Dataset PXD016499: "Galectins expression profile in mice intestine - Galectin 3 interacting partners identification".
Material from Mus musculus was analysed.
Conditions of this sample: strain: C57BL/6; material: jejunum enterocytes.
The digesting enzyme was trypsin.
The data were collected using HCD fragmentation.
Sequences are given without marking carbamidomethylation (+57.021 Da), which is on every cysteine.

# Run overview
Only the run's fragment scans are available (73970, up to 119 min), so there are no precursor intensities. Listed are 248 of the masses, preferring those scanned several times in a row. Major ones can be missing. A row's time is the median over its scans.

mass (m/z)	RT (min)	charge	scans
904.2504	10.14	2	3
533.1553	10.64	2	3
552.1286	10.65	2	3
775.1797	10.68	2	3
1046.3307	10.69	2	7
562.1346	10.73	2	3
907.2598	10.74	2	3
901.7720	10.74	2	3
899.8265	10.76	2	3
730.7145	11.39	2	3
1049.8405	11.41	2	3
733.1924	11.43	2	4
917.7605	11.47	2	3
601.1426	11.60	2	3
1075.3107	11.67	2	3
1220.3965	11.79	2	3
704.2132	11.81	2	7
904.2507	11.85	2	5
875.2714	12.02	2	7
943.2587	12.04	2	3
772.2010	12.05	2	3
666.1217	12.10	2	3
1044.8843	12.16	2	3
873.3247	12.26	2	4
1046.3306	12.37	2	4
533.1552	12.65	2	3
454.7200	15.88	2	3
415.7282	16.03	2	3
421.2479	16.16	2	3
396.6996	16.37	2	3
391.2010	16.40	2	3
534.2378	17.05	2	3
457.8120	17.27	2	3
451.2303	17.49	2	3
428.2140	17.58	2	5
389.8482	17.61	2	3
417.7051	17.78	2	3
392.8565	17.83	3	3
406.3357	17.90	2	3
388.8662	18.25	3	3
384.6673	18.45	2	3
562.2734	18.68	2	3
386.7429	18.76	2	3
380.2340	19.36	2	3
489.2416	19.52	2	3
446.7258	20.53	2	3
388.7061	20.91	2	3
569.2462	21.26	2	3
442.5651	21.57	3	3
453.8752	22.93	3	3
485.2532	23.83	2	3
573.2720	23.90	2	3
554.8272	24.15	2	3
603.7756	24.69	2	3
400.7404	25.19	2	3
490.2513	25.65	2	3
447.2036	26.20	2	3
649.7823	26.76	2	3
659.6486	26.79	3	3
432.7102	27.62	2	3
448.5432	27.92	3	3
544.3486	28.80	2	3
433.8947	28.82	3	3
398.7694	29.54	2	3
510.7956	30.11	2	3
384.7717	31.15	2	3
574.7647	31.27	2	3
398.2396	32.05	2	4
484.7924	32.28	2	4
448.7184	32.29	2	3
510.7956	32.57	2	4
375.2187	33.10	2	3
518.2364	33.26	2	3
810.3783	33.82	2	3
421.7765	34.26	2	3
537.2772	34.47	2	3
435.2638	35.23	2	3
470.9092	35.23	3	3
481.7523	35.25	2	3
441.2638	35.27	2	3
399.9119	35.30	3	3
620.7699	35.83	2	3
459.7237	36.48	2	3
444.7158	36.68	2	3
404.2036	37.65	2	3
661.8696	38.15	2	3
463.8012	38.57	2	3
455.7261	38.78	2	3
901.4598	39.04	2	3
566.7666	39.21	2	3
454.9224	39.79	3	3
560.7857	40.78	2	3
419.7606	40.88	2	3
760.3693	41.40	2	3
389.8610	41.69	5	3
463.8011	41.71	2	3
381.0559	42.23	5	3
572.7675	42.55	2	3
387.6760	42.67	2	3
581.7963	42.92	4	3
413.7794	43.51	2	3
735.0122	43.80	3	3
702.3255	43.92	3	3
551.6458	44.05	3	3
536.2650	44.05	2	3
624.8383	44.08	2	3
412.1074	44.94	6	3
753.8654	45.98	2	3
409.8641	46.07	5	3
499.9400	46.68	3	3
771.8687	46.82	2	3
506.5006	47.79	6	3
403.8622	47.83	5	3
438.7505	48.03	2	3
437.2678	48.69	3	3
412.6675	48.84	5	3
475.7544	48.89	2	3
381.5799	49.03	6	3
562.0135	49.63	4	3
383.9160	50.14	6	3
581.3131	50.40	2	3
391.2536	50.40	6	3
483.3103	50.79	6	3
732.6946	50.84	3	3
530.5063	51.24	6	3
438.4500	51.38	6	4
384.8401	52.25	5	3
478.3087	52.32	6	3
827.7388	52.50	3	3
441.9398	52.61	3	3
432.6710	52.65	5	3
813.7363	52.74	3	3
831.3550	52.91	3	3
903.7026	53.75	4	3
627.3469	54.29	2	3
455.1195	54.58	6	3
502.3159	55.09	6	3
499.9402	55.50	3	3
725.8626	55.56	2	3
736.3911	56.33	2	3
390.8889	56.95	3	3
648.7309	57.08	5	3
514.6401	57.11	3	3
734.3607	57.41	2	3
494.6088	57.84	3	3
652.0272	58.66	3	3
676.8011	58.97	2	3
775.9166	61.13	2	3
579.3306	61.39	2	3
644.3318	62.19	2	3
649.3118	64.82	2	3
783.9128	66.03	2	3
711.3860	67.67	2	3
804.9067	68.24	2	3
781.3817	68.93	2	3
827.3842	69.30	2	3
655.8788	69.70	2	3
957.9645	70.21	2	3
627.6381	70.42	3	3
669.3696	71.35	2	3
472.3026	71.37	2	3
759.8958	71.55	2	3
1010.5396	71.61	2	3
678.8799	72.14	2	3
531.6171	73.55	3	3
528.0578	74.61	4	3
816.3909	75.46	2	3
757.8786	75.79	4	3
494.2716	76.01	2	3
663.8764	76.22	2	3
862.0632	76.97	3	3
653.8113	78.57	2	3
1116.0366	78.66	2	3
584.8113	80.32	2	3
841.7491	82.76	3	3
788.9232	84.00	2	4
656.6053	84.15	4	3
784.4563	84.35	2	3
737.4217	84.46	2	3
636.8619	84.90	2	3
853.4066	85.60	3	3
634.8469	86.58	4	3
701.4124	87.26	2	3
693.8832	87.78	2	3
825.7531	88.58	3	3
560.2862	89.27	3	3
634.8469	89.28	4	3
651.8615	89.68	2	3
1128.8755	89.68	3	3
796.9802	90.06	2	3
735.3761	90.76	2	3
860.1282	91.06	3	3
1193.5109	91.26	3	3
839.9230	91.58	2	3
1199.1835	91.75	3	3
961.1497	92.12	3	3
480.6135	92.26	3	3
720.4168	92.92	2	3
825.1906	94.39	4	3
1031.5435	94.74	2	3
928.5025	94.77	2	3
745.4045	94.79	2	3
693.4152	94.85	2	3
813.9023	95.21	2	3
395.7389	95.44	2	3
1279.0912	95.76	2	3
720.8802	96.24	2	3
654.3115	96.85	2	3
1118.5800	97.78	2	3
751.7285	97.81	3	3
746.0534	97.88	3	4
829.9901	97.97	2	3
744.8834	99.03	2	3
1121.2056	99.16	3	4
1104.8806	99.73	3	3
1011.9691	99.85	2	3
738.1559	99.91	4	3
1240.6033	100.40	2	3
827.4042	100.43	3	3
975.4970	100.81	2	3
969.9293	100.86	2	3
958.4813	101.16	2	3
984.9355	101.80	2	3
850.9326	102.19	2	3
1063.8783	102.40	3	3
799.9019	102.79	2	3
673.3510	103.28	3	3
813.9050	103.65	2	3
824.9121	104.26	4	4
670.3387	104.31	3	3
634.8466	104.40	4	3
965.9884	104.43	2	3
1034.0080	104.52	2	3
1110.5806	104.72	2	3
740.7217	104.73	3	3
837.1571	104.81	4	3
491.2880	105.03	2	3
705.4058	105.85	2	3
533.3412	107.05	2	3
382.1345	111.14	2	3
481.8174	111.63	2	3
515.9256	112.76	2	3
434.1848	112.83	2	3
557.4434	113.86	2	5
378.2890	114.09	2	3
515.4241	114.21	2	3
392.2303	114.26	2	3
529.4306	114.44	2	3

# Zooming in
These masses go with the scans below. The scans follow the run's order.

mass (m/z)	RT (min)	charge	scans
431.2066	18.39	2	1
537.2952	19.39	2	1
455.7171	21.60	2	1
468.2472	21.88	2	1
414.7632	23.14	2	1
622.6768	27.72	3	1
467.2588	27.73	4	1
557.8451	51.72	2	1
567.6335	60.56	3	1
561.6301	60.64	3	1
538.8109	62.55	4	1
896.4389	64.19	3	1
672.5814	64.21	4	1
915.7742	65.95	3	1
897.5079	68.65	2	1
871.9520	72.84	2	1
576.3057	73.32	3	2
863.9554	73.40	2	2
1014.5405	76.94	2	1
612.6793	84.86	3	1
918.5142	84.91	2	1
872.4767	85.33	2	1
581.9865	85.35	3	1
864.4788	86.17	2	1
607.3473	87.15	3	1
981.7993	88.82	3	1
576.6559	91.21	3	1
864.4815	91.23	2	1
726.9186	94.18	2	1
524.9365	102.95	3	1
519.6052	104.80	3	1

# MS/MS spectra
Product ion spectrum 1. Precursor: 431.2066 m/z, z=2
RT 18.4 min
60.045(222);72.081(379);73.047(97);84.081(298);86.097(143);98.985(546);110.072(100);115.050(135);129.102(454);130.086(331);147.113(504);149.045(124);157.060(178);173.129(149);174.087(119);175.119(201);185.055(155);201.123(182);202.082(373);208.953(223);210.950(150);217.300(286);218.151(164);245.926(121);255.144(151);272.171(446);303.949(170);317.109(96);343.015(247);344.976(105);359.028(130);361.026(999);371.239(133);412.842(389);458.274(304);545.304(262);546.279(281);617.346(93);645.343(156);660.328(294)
Peak assignments: {"y1": 175.119, "y2": 272.171, "y3": 371.239, "y4": 458.274, "y5": 545.304, "y6": 660.328, "b2": 202.082, "b3": 317.109, "y2-17": 255.144, "b2-17": 185.055, "a1": 60.045, "a2": 174.087, "Imm-V": 72.081}
Suggested sequence: SNDSSVPR (high)

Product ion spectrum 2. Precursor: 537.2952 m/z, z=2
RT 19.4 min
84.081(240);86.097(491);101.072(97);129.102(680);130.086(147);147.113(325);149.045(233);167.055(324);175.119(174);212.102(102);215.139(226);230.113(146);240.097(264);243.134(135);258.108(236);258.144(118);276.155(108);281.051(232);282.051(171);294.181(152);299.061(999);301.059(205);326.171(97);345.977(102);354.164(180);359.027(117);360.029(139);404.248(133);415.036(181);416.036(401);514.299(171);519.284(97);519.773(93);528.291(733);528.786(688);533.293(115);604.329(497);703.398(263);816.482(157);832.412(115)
Peak assignments: {"y1": 147.113, "y2": 276.155, "y3": 404.248, "y4": 533.293, "y5": 604.329, "y6": 703.398, "y7": 816.482, "b2": 258.108, "y1-18": 129.102, "y1-17": 130.086, "y2-18": 258.144, "b2-18": 240.097, "b3-17": 354.164, "a1": 101.072, "a2": 230.113, "precursor-18^2": 528.291, "precursor-17^2": 528.786, "internal EI-28": 215.139, "internal EI": 243.134, "Imm-K-17": 84.081, "Imm-L/I": 86.097}
Suggested sequence: QEIVAEKEK (high)

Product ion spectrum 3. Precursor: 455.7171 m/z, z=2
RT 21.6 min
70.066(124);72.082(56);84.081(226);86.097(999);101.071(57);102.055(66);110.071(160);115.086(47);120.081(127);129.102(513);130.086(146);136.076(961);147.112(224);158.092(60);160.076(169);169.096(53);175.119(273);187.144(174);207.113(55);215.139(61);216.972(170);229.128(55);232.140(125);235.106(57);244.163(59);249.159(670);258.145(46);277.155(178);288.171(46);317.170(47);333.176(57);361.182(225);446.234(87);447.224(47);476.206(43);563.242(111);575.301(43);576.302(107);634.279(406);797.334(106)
Peak assignments: {"y1": 175.119, "y2": 232.140, "y3": 361.182, "y4": 476.206, "y5": 563.242, "y6": 634.279, "y7": 797.334, "b2": 277.155, "y1-17": 158.092, "a2": 249.159, "internal YA-28": 207.113, "internal YA": 235.106, "Imm-L/I": 86.097, "Imm-E": 102.055, "Imm-Y": 136.076}
Suggested sequence: IYASDEGR (high)

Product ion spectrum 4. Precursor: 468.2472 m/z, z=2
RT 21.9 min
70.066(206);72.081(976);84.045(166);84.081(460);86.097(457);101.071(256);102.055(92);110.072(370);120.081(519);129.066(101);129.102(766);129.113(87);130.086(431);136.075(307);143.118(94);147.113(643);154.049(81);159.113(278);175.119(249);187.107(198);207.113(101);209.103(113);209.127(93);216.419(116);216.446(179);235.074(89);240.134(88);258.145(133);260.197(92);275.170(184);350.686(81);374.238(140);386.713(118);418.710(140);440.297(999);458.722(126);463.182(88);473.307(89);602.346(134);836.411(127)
Peak assignments: {"y1": 147.113, "y2": 275.170, "y3": 374.238, "y4": 473.307, "y5": 602.346, "y7": 836.411, "y7^2": 418.710, "b2": 187.107, "b4": 463.182, "y1-18": 129.102, "y1-17": 130.086, "y2-17": 258.145, "y7-64^2": 386.713, "a2": 159.113, "Imm-V": 72.081, "Imm-E-18": 84.045, "Imm-K-17": 84.081, "Imm-Q": 101.071, "Imm-E": 102.055}
Suggested sequence: VSM(ox)EVVQK (high)

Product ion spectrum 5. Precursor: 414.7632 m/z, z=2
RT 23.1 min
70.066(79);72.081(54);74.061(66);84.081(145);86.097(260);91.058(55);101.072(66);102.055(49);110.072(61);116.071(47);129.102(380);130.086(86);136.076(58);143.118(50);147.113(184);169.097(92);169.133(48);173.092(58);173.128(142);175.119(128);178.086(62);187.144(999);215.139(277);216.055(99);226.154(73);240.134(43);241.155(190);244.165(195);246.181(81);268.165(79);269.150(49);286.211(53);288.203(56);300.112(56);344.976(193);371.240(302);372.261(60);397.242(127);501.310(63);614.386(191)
Peak assignments: {"y1": 147.113, "y2": 244.165, "y3": 372.261, "y5": 614.386, "b2": 215.139, "y1-18": 129.102, "y1-17": 130.086, "y2-18": 226.154, "a1": 74.061, "a2": 187.144, "Imm-P": 70.066, "Imm-K-17": 84.081, "Imm-L/I": 86.097, "Imm-E": 102.055}
Suggested sequence: TLLEKPK (fairly high)

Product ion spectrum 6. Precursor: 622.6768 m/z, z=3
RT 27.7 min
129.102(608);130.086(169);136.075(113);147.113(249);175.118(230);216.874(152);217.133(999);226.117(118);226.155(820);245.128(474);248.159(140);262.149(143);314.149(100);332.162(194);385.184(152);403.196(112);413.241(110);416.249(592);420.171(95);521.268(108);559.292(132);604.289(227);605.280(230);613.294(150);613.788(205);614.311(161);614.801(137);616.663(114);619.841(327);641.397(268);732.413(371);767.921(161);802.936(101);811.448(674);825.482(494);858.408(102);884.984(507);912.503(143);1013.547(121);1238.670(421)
Peak assignments: {"y1": 147.113, "y2": 248.159, "y4": 416.249, "y6": 641.397, "y8": 825.482, "y8^2": 413.241, "y9": 912.503, "y10": 1013.547, "y12": 1238.670, "y12^2": 619.841, "y14^2": 732.413, "y15^2": 767.921, "y16^2": 811.448, "y17^2": 884.984, "b2": 245.128, "b3": 332.162, "b4": 403.196, "b10^2": 521.268, "y1-18": 129.102, "y1-17": 130.086, "y16-17^2": 802.936, "b3-18": 314.149, "b4-18": 385.184, "a2": 217.133, "precursor-18^3": 616.663, "internal PQ": 226.117, "internal PK": 226.155}
Suggested sequence: PFSAPKPQTSPSPKPATK (high)

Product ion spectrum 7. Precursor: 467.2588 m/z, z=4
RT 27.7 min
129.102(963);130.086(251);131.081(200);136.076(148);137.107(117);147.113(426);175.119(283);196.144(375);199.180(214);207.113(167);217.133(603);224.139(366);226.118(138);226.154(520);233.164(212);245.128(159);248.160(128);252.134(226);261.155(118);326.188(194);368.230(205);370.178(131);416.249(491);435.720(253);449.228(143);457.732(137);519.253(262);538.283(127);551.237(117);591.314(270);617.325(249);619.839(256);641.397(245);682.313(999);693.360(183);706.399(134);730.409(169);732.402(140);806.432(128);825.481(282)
Same neutral mass as scan 6, at another charge and at about the same time. The peaks in common include that scan's b2, y1, y2, y4, y6, y8 and y12^2.
Peak assignments: {"y1": 147.113, "y2": 248.160, "y4": 416.249, "y6": 641.397, "y8": 825.481, "y12^2": 619.839, "b2": 245.128, "y1-18": 129.102, "y1-17": 130.086, "a2": 217.133}
Suggested sequence: PFSAPKPQTSPSPKPATK (fairly high)

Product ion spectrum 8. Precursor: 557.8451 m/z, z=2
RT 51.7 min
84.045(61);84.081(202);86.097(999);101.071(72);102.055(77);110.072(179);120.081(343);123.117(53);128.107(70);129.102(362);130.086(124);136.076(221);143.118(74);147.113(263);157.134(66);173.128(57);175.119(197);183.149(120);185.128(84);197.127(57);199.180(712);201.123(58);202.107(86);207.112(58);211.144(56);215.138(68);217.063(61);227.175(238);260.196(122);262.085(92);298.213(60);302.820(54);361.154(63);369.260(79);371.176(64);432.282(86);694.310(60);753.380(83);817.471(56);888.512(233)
Peak assignments: {"y1": 147.113, "y4": 432.282, "y8": 817.471, "y9": 888.512, "b2": 227.175, "b3": 298.213, "y1-18": 129.102, "y1-17": 130.086, "y2-17": 201.123, "a2": 199.180, "internal IA-28": 157.134, "internal IA": 185.128, "internal IT-18": 197.127, "internal IT": 215.138, "Imm-K-17": 84.081, "Imm-L/I": 86.097}
Suggested sequence: IIAANSITLAK (fairly high)

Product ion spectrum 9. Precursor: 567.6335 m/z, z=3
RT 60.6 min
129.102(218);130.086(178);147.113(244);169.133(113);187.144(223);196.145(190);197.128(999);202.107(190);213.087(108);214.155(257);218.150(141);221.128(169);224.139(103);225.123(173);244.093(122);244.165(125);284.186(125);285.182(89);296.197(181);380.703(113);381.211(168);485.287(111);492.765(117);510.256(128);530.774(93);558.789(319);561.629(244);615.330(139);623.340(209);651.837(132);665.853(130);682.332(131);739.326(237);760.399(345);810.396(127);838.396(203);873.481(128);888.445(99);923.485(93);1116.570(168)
Peak assignments: {"y1": 147.113, "y2": 218.150, "y3": 381.211, "y4": 510.256, "y5": 623.340, "y6": 760.399, "y6^2": 380.703, "y7": 873.481, "y9": 1116.570, "y9^2": 558.789, "y10^2": 615.330, "y11^2": 665.853, "y1-18": 129.102, "y1-17": 130.086, "y8-17^2": 492.765, "b2-18": 224.139, "b2-17": 225.123, "b7-18": 810.396, "b8-18": 923.485, "b9-18^2": 530.774, "b11-18^2": 651.837, "a2": 214.155, "precursor-18^3": 561.629, "internal DQ": 244.093}
Suggested sequence: QLETIDQLHLEYAK (high)

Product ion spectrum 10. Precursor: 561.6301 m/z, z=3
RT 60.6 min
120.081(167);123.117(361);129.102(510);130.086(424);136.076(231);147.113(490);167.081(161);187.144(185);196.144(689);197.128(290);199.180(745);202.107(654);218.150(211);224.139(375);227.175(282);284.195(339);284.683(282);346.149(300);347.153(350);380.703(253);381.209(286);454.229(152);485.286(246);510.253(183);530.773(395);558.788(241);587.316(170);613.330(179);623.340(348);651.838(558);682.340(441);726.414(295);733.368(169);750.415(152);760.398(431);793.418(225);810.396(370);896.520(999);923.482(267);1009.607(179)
Relative to scan 9, the neutral mass is about 18.01 Da lighter. Recurring here: scan 9's y1, y2, y3, y4, y5, y6, y6^2 and y9^2.
Peak assignments: {"y1": 147.113, "y2": 218.150, "y3": 381.209, "y4": 510.253, "y5": 623.340, "y6": 760.398, "y6^2": 380.703, "y9^2": 558.788, "b4": 454.229, "b6": 682.340, "b7": 810.396, "b8": 923.482, "b9^2": 530.773, "b10^2": 587.316, "b11^2": 651.838, "b12^2": 733.368, "y1-18": 129.102, "y1-17": 130.086, "b2-18": 224.139, "Imm-Y": 136.076}
Suggested sequence: QLE(-h2o)TIDQLHLEYAK (low); QLET(-h2o)IDQLHLEYAK (very low)
The peaks do not settle the modification site.

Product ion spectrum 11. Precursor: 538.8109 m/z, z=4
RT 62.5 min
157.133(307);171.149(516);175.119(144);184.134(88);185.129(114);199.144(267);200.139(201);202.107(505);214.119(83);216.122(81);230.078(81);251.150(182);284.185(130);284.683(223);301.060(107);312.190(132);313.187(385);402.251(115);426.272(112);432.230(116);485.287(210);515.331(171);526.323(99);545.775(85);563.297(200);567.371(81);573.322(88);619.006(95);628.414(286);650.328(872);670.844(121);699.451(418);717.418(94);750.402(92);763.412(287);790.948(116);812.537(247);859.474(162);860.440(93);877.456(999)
Peak assignments: {"y1": 175.119, "y3": 402.251, "y4": 515.331, "y5": 628.414, "y6": 699.451, "y7": 812.537, "y13^2": 717.418, "y14^2": 790.948, "y15^2": 859.474, "y15^3": 573.322, "y16^3": 619.006, "b2": 185.129, "b10^2": 545.775, "b12^2": 670.844, "a2": 157.133}
Suggested sequence: ALLHHFGQEGLHLALLVQR (high)
Apparently also in the isolation window: VVNISSMLGR, charge 2, m/z 538.30; its peaks: b2 199.144, b3 313.187, b4 426.272, y5 563.297, y6 650.328, y7 763.412, y8 877.456

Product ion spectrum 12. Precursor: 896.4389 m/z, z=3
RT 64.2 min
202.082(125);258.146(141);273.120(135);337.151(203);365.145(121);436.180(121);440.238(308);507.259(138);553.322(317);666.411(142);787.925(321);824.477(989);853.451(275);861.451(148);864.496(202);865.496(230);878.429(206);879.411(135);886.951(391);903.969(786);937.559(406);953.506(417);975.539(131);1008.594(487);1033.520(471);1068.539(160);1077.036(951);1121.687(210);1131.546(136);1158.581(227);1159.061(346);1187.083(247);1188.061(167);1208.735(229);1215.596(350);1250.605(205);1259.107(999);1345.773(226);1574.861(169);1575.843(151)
Peak assignments: {"y4": 440.238, "y5": 553.322, "y6": 666.411, "y8": 824.477, "y9": 937.559, "y10": 1008.594, "y11": 1121.687, "y12": 1208.735, "y13": 1345.773, "y16": 1574.861, "y16^2": 787.925, "y17^2": 853.451, "y18^2": 903.969, "y19^2": 953.506, "y20^2": 1033.520, "y21^2": 1077.036, "y22^2": 1158.581, "y23^2": 1187.083, "y24^2": 1215.596, "y25^2": 1259.107, "b3": 258.146, "y21-17^2": 1068.539, "y25-17^2": 1250.605, "internal SGG": 202.082, "internal SGGY": 365.145}
Suggested sequence: AVSGGYSCVTMGGDHSLAIGTIIGHAR (high)

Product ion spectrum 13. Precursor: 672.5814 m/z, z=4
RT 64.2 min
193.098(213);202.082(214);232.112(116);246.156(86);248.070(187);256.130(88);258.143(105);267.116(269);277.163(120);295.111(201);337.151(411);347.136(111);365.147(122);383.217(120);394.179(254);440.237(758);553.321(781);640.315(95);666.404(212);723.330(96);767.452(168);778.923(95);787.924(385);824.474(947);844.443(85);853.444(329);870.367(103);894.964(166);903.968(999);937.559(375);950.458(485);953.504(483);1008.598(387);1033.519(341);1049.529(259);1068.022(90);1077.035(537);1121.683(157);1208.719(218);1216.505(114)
The same neutral mass as scan 12, in a different charge state and at about the same time. Shared peaks include that scan's y11, y12, y16^2, y17^2, y18^2, y19^2, y20^2 and y21^2.
Peak assignments: {"y2": 246.156, "y3": 383.217, "y4": 440.237, "y5": 553.321, "y5^2": 277.163, "y6": 666.404, "y7": 767.452, "y8": 824.474, "y9": 937.559, "y10": 1008.598, "y11": 1121.683, "y12": 1208.719, "y16^2": 787.924, "y17^2": 853.444, "y18^2": 903.968, "y19^2": 953.504, "y20^2": 1033.519, "y21^2": 1077.035, "b3": 258.143, "y16-18^2": 778.923, "y17-18^2": 844.443, "y18-18^2": 894.964, "y21-18^2": 1068.022, "internal SGG": 202.082, "internal SC": 248.070, "internal SCV": 347.136, "internal SGGY": 365.147}
Suggested sequence: AVSGGYSCVTMGGDHSLAIGTIIGHAR (high)
Apparently also in the isolation window: M(ox)FVGGLSWDTSK, charge 2, m/z 672.32; its peaks: b2 295.111, b3 394.179, y6 723.330, y9 950.458, y10 1049.529

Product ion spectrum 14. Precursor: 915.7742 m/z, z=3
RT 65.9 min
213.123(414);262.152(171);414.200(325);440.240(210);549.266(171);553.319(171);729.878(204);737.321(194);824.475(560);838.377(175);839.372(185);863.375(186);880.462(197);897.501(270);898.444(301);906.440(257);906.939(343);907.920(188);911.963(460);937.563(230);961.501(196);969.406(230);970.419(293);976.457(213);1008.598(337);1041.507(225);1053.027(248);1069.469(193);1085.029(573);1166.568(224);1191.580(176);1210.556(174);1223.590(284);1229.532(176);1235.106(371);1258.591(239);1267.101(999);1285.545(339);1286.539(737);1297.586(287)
Peak assignments: {"y4": 440.240, "y5": 553.319, "y8": 824.475, "y9": 937.563, "y10": 1008.598, "y18^2": 911.963, "y19^2": 961.501, "y20^2": 1041.507, "y21^2": 1085.029, "y22^2": 1166.568, "y24^2": 1223.590, "y25^2": 1267.101, "b2": 213.123, "b5": 414.200, "y21-64^2": 1053.027, "y24-64^2": 1191.580, "y25-64^2": 1235.106, "y25-17^2": 1258.591}
Suggested sequence: (ac)-AVSGGYSCVTM(ox)GGDHSLAIGTIIGHAR (very low); (ac)-AVSGGYSCVTMGGDH(ox)SLAIGTIIGHAR (very low)
The peaks do not settle the modification site.

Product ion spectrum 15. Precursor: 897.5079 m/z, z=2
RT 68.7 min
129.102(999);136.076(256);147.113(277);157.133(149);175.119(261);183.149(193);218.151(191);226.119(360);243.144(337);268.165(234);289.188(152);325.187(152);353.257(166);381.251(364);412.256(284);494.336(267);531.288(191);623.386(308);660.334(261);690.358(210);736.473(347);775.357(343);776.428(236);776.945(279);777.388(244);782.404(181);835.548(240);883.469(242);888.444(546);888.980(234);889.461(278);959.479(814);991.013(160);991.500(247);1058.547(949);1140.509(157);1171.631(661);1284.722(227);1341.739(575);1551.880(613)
Peak assignments: {"y1": 147.113, "y2": 218.151, "y3": 289.188, "y5": 531.288, "y6": 660.334, "y7": 775.357, "y8": 888.444, "y9": 959.479, "y10": 1058.547, "y11": 1171.631, "y12": 1284.722, "y13": 1341.739, "y15": 1551.880, "b2": 243.144, "b6": 623.386, "b7": 736.473, "b8": 835.548, "y1-18": 129.102, "b2-17": 226.119, "internal PLG": 268.165, "internal NPL": 325.187, "internal PLGL": 381.251, "internal PLGLI": 494.336}
Suggested sequence: KNPLGLIVALDENQAAK (high)

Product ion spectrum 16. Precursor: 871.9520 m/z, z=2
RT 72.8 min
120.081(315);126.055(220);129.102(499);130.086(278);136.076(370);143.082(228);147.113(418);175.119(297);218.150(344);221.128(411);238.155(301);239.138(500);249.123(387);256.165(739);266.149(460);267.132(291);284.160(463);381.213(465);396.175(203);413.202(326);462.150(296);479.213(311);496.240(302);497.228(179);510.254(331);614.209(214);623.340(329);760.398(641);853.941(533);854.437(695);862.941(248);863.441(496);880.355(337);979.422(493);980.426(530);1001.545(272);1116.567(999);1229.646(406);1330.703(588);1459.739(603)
Peak assignments: no ion series assigned
Suggested sequence: no reliable match

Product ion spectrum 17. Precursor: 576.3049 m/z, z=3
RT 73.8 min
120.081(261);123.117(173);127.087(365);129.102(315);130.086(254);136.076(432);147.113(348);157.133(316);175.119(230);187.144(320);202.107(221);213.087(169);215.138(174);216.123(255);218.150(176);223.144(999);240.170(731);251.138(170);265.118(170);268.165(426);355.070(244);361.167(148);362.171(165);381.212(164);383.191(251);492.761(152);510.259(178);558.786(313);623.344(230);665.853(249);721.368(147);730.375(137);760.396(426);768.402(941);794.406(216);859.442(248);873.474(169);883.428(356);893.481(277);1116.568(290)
Against scan 9, this peptide measures about 26.01 Da heavier. The peaks in common include scan 9's y3, y4, y5, y6, y7, y9, y9^2 and y11^2.
Peak assignments: {"y1": 147.113, "y2": 218.150, "y3": 381.212, "y4": 510.259, "y5": 623.344, "y6": 760.396, "y7": 873.474, "y9": 1116.568, "y9^2": 558.786, "y11^2": 665.853, "y12^2": 730.375, "b2": 268.165, "y1-18": 129.102, "y1-17": 130.086, "y8-17^2": 492.761, "y12-18^2": 721.368, "b2-17": 251.138, "a1": 127.087, "a2": 240.170, "internal TI-28": 187.144, "internal TI": 215.138, "Imm-Y": 136.076}
Suggested sequence: (+26)-QLETIDQLHLEYAK (fairly high)

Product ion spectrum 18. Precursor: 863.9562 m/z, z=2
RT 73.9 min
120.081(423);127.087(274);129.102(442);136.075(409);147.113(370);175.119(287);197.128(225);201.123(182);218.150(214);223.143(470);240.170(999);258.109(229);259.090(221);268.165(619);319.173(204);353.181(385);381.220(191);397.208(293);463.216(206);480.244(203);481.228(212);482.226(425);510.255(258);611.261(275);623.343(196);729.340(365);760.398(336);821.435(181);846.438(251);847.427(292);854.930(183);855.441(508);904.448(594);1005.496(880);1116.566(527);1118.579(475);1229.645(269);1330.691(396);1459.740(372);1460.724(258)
Same neutral mass as scan 17, in a different charge state and at about the same time. Recurring here: that scan's b2, y1, y2, y4, y5, y6 and y9.
Peak assignments: {"y1": 147.113, "y2": 218.150, "y4": 510.255, "y5": 623.343, "y6": 760.398, "y9": 1116.566, "y10": 1229.645, "y11": 1330.691, "y12": 1459.740, "b2": 268.165, "b3": 397.208, "y1-18": 129.102, "y2-17": 201.123, "b4-18": 480.244, "b4-17": 481.228, "a1": 127.087, "a2": 240.170, "precursor-17^2": 855.441, "Imm-Y": 136.075}
Suggested sequence: (+26)-QLETIDQLHLEYAK (fairly high)

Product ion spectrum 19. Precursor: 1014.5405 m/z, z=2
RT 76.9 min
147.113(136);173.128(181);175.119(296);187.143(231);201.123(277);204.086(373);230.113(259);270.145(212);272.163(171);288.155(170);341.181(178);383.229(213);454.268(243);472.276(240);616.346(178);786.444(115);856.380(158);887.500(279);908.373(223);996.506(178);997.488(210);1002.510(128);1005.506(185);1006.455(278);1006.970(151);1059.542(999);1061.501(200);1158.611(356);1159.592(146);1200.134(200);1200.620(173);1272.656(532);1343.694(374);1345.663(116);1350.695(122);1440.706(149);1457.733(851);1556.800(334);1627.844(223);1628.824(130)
Peak assignments: {"y1": 175.119, "y5": 616.346, "y7": 786.444, "y8": 887.500, "y10": 1059.542, "y11": 1158.611, "y12": 1272.656, "y13": 1343.694, "y14": 1457.733, "y15": 1556.800, "y16": 1627.844, "b2": 201.123, "b3": 288.155, "b5": 472.276, "y14-17": 1440.706, "b3-18": 270.145, "b4-18": 383.229, "b5-18": 454.268, "a2": 173.128}
Suggested sequence: SLSLAVNANVGDTAVQELAR (high)

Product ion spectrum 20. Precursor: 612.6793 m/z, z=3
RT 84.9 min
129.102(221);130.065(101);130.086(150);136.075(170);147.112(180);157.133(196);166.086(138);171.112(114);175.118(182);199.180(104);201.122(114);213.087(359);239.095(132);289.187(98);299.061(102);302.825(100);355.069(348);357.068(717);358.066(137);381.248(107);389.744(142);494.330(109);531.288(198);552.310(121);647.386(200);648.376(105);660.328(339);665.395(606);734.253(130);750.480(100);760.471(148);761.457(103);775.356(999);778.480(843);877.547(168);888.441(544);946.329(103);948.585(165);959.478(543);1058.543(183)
Relative to scan 15, this peptide measures about 42.01 Da heavier. Shared peaks include scan 15's y1, y3, y5, y6, y7, y8, y9 and y10. Moved by the same mass: scan 15's b6 to 665.395, b7 to 778.480, b8 to 877.547.
Peak assignments: {"y1": 147.112, "y3": 289.187, "y5": 531.288, "y6": 660.328, "y7": 775.356, "y8": 888.441, "y9": 959.478, "y10": 1058.543, "b1": 171.112, "b5": 552.310, "b6": 665.395, "b7": 778.480, "b7^2": 389.744, "b8": 877.547, "b9": 948.585, "y1-18": 129.102, "y1-17": 130.086, "y2-17": 201.122, "b6-18": 647.386, "b6-17": 648.376, "b7-18": 760.471, "b7-17": 761.457, "a7": 750.480, "internal PLGL": 381.248, "internal PLGLI": 494.330}
Suggested sequence: (ac)-KNPLGLIVALDENQAAK (fairly high)

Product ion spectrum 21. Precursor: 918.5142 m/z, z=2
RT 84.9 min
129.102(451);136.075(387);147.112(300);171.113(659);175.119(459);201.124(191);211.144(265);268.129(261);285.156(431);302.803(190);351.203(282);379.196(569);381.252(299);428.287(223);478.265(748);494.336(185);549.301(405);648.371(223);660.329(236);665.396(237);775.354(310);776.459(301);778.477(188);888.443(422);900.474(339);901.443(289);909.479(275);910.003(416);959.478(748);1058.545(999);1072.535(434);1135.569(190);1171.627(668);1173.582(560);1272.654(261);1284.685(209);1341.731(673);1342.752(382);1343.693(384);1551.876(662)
Same neutral mass as scan 20, in a different charge state and at about the same time. The peaks in common include that scan's b6, b7, y1, y6, y7, y8, y9 and y10.
Peak assignments: {"y1": 147.112, "y6": 660.329, "y7": 775.354, "y8": 888.443, "y9": 959.478, "y10": 1058.545, "y11": 1171.627, "y13": 1341.731, "y15": 1551.876, "b1": 171.113, "b2": 285.156, "b6": 665.396, "b7": 778.477, "y1-18": 129.102, "y2-17": 201.124, "b2-17": 268.129, "b4-17": 478.265, "b6-17": 648.371, "precursor-17^2": 910.003, "internal PL": 211.144}
Suggested sequence: (ac)-KNPLGLIVALDENQAAK (fairly high)

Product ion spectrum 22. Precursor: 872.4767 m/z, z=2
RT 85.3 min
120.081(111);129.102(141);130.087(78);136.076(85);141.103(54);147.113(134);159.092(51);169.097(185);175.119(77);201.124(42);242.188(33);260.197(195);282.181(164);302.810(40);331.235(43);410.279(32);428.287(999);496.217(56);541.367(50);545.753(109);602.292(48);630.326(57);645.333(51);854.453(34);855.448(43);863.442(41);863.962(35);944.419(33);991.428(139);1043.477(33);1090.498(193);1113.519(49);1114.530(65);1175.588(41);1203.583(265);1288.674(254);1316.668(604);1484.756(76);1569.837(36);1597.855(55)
Peak assignments: {"y1": 147.113, "y2": 260.197, "y3": 331.235, "y4": 428.287, "y5": 541.367, "b5": 645.333, "b8": 991.428, "b8^2": 496.217, "b9": 1090.498, "b9^2": 545.753, "b10": 1203.583, "b10^2": 602.292, "b11": 1316.668, "b13": 1484.756, "y1-18": 129.102, "y1-17": 130.087, "y2-18": 242.188, "y4-18": 410.279, "a10": 1175.588, "a11": 1288.674, "precursor-17^2": 863.962, "internal PA-28": 141.103, "internal PA": 169.097, "internal IPA": 282.181, "Imm-F": 120.081}
Suggested sequence: (ac)-RFGLEGCEVLIPALK (very low)

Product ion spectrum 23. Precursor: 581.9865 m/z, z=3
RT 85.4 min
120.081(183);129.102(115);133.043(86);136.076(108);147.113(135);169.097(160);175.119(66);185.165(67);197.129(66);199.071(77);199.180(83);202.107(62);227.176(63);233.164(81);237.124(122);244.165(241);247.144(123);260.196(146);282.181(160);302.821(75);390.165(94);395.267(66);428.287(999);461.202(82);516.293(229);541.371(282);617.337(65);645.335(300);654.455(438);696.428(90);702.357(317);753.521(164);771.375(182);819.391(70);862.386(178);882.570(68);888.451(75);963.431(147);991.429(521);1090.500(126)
Peak assignments: {"y1": 147.113, "y2": 260.196, "y4": 428.287, "y5": 541.371, "y6": 654.455, "y7": 753.521, "y8": 882.570, "b3^2": 202.107, "b4": 516.293, "b5": 645.335, "b6": 702.357, "b7": 862.386, "b8": 991.429, "b9": 1090.500, "y1-18": 129.102, "a5": 617.337, "a8": 963.431, "internal PA": 169.097, "internal LI-28": 199.180, "internal LI": 227.176, "internal IPA": 282.181, "internal LIPA": 395.267, "Imm-F": 120.081, "Imm-C(cam)": 133.043}
Suggested sequence: (ac)-RFGLEGCEVLIPALK (medium)

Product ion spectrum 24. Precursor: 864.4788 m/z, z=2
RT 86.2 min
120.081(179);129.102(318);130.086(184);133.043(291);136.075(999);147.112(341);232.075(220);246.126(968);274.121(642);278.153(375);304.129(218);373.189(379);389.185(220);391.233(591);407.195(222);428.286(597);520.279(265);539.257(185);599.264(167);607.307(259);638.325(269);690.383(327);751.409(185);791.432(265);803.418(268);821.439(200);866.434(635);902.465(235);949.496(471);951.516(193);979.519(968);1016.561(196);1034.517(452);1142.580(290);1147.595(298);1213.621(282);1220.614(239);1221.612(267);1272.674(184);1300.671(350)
Peak assignments: no ion series assigned
Suggested sequence: unassigned

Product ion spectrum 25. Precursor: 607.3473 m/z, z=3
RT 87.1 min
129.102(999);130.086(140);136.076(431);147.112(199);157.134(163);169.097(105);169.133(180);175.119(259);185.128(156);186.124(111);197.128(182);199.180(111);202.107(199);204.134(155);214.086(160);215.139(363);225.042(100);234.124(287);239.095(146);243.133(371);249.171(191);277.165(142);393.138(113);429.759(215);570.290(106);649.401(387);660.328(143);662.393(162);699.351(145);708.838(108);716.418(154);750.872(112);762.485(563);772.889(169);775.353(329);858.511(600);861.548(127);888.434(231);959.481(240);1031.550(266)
Peak assignments: no ion series assigned
Suggested sequence: no reliable match

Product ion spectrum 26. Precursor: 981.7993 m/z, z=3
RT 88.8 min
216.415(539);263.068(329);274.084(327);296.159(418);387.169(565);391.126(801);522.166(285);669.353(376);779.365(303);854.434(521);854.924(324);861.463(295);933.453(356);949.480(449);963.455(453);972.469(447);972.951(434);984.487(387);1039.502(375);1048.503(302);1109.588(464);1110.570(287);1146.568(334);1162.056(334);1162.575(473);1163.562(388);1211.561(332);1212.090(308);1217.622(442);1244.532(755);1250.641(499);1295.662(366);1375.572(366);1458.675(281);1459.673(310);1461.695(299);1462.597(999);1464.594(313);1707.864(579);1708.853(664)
Peak assignments: {"y10": 1109.588, "y15": 1707.864, "y15^2": 854.434, "b2": 263.068, "b3": 391.126, "b4": 522.166, "y19-17^2": 1039.502, "y15 isotope": 1708.853}
Suggested sequence: DM(ox)QMVDLQTGTPWESVTFTALGTDRK (low)

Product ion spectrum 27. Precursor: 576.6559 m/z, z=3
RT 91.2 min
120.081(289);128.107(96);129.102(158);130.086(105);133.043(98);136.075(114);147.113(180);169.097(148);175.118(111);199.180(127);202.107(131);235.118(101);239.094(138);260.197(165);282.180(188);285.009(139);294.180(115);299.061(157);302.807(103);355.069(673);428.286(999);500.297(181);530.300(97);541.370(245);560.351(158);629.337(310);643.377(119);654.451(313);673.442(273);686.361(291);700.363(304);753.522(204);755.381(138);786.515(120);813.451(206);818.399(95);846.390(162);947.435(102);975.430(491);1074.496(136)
Peak assignments: {"y1": 147.113, "y2": 260.197, "y4": 428.286, "y5": 541.370, "y6": 654.451, "y7": 753.522, "b4": 500.297, "b5": 629.337, "b6": 686.361, "b7": 846.390, "b8": 975.430, "b9": 1074.496, "y1-18": 129.102, "y1-17": 130.086, "a7": 818.399, "a8": 947.435, "internal PA": 169.097, "internal IPA": 282.180, "Imm-F": 120.081, "Imm-C(cam)": 133.043}
Suggested sequence: (+26)-RFGLEGCEVLIPALK (medium)

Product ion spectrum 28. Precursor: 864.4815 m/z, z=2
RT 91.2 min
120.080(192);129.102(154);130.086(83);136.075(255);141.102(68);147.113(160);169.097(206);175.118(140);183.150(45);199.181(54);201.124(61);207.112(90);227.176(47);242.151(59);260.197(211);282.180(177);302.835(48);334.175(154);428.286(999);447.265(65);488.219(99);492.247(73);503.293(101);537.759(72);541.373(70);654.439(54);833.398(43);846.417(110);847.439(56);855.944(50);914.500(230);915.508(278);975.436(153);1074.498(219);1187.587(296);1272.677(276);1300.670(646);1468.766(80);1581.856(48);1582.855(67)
Peak assignments: no ion series assigned
Suggested sequence: unknown

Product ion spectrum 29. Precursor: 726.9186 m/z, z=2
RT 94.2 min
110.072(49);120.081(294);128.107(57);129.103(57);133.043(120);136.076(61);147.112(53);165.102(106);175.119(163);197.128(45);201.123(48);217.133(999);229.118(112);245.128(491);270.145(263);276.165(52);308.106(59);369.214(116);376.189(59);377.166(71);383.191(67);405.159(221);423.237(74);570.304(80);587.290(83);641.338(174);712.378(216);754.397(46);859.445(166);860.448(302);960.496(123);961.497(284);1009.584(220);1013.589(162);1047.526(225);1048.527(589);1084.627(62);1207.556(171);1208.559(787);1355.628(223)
Peak assignments: {"y1": 147.112, "y9": 1013.589, "y10": 1084.627, "b2": 270.145, "b3": 369.214, "y1-18": 129.103, "a1": 128.107}
Suggested sequence: (ac)-LNVAPVSDIIEIK (very low)

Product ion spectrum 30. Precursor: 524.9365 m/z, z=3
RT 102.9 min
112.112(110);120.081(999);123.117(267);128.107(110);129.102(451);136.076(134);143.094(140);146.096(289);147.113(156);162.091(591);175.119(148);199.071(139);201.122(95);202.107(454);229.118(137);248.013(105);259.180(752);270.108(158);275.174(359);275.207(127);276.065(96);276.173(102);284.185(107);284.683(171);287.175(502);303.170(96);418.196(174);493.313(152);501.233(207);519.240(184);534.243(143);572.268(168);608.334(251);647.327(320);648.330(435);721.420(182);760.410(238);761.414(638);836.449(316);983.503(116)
Peak assignments: {"y1": 147.113, "y2": 275.207, "y4": 493.313, "y5": 608.334, "y6": 721.420, "y7": 836.449, "y8": 983.503, "b2": 303.170, "b3": 418.196, "b4": 519.240, "y1-18": 129.102, "b4-18": 501.233, "b5-18": 572.268, "a1": 162.091, "a2": 275.174, "Imm-F": 120.081}
Suggested sequence: (ac)-FLDTAFDLDAFKK (fairly high)

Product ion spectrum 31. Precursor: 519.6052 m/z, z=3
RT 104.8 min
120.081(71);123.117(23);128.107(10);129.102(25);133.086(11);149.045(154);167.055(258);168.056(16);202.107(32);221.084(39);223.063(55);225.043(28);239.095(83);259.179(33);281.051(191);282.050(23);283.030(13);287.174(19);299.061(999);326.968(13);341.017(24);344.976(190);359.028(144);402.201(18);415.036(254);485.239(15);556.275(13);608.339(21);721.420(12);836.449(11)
Peak assignments: {"y5": 608.339, "y6": 721.420, "y7": 836.449, "b2": 287.174, "b3": 402.201, "y1-18": 129.102, "b4-18": 485.239, "b5-18": 556.275, "a2": 259.179, "Imm-F": 120.081}
Suggested sequence: (+26)-FLDTAFDLDAFKK (low)

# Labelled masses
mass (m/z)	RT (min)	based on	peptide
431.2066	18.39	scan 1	SNDSSVPR
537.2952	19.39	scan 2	QEIVAEKEK
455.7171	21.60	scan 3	IYASDEGR
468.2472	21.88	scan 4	VSM(ox)EVVQK
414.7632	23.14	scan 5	TLLEKPK
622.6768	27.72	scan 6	PFSAPKPQTSPSPKPATK
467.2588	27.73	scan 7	PFSAPKPQTSPSPKPATK
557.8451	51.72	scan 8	IIAANSITLAK
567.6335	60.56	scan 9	QLETIDQLHLEYAK
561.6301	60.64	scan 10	QLE(-h2o)TIDQLHLEYAK (uncertain)
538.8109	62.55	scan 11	ALLHHFGQEGLHLALLVQR
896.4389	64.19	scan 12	AVSGGYSCVTMGGDHSLAIGTIIGHAR
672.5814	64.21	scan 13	AVSGGYSCVTMGGDHSLAIGTIIGHAR
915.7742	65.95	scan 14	(ac)-AVSGGYSCVTM(ox)GGDHSLAIGTIIGHAR (only a guess)
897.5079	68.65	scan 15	KNPLGLIVALDENQAAK
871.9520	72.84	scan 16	unassigned
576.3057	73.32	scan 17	(+26)-QLETIDQLHLEYAK
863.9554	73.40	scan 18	(+26)-QLETIDQLHLEYAK
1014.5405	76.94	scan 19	SLSLAVNANVGDTAVQELAR
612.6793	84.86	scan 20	(ac)-KNPLGLIVALDENQAAK
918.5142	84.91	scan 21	(ac)-KNPLGLIVALDENQAAK
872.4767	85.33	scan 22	(ac)-RFGLEGCEVLIPALK (only a guess)
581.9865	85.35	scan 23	(ac)-RFGLEGCEVLIPALK (uncertain)
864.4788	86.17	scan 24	unassigned
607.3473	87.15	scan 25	unassigned
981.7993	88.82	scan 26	DM(ox)QMVDLQTGTPWESVTFTALGTDRK (uncertain)
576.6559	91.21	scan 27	(+26)-RFGLEGCEVLIPALK (uncertain)
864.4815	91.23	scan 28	unassigned
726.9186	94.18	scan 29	(ac)-LNVAPVSDIIEIK (only a guess)
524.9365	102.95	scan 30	(ac)-FLDTAFDLDAFKK
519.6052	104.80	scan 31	(+26)-FLDTAFDLDAFKK (only a guess)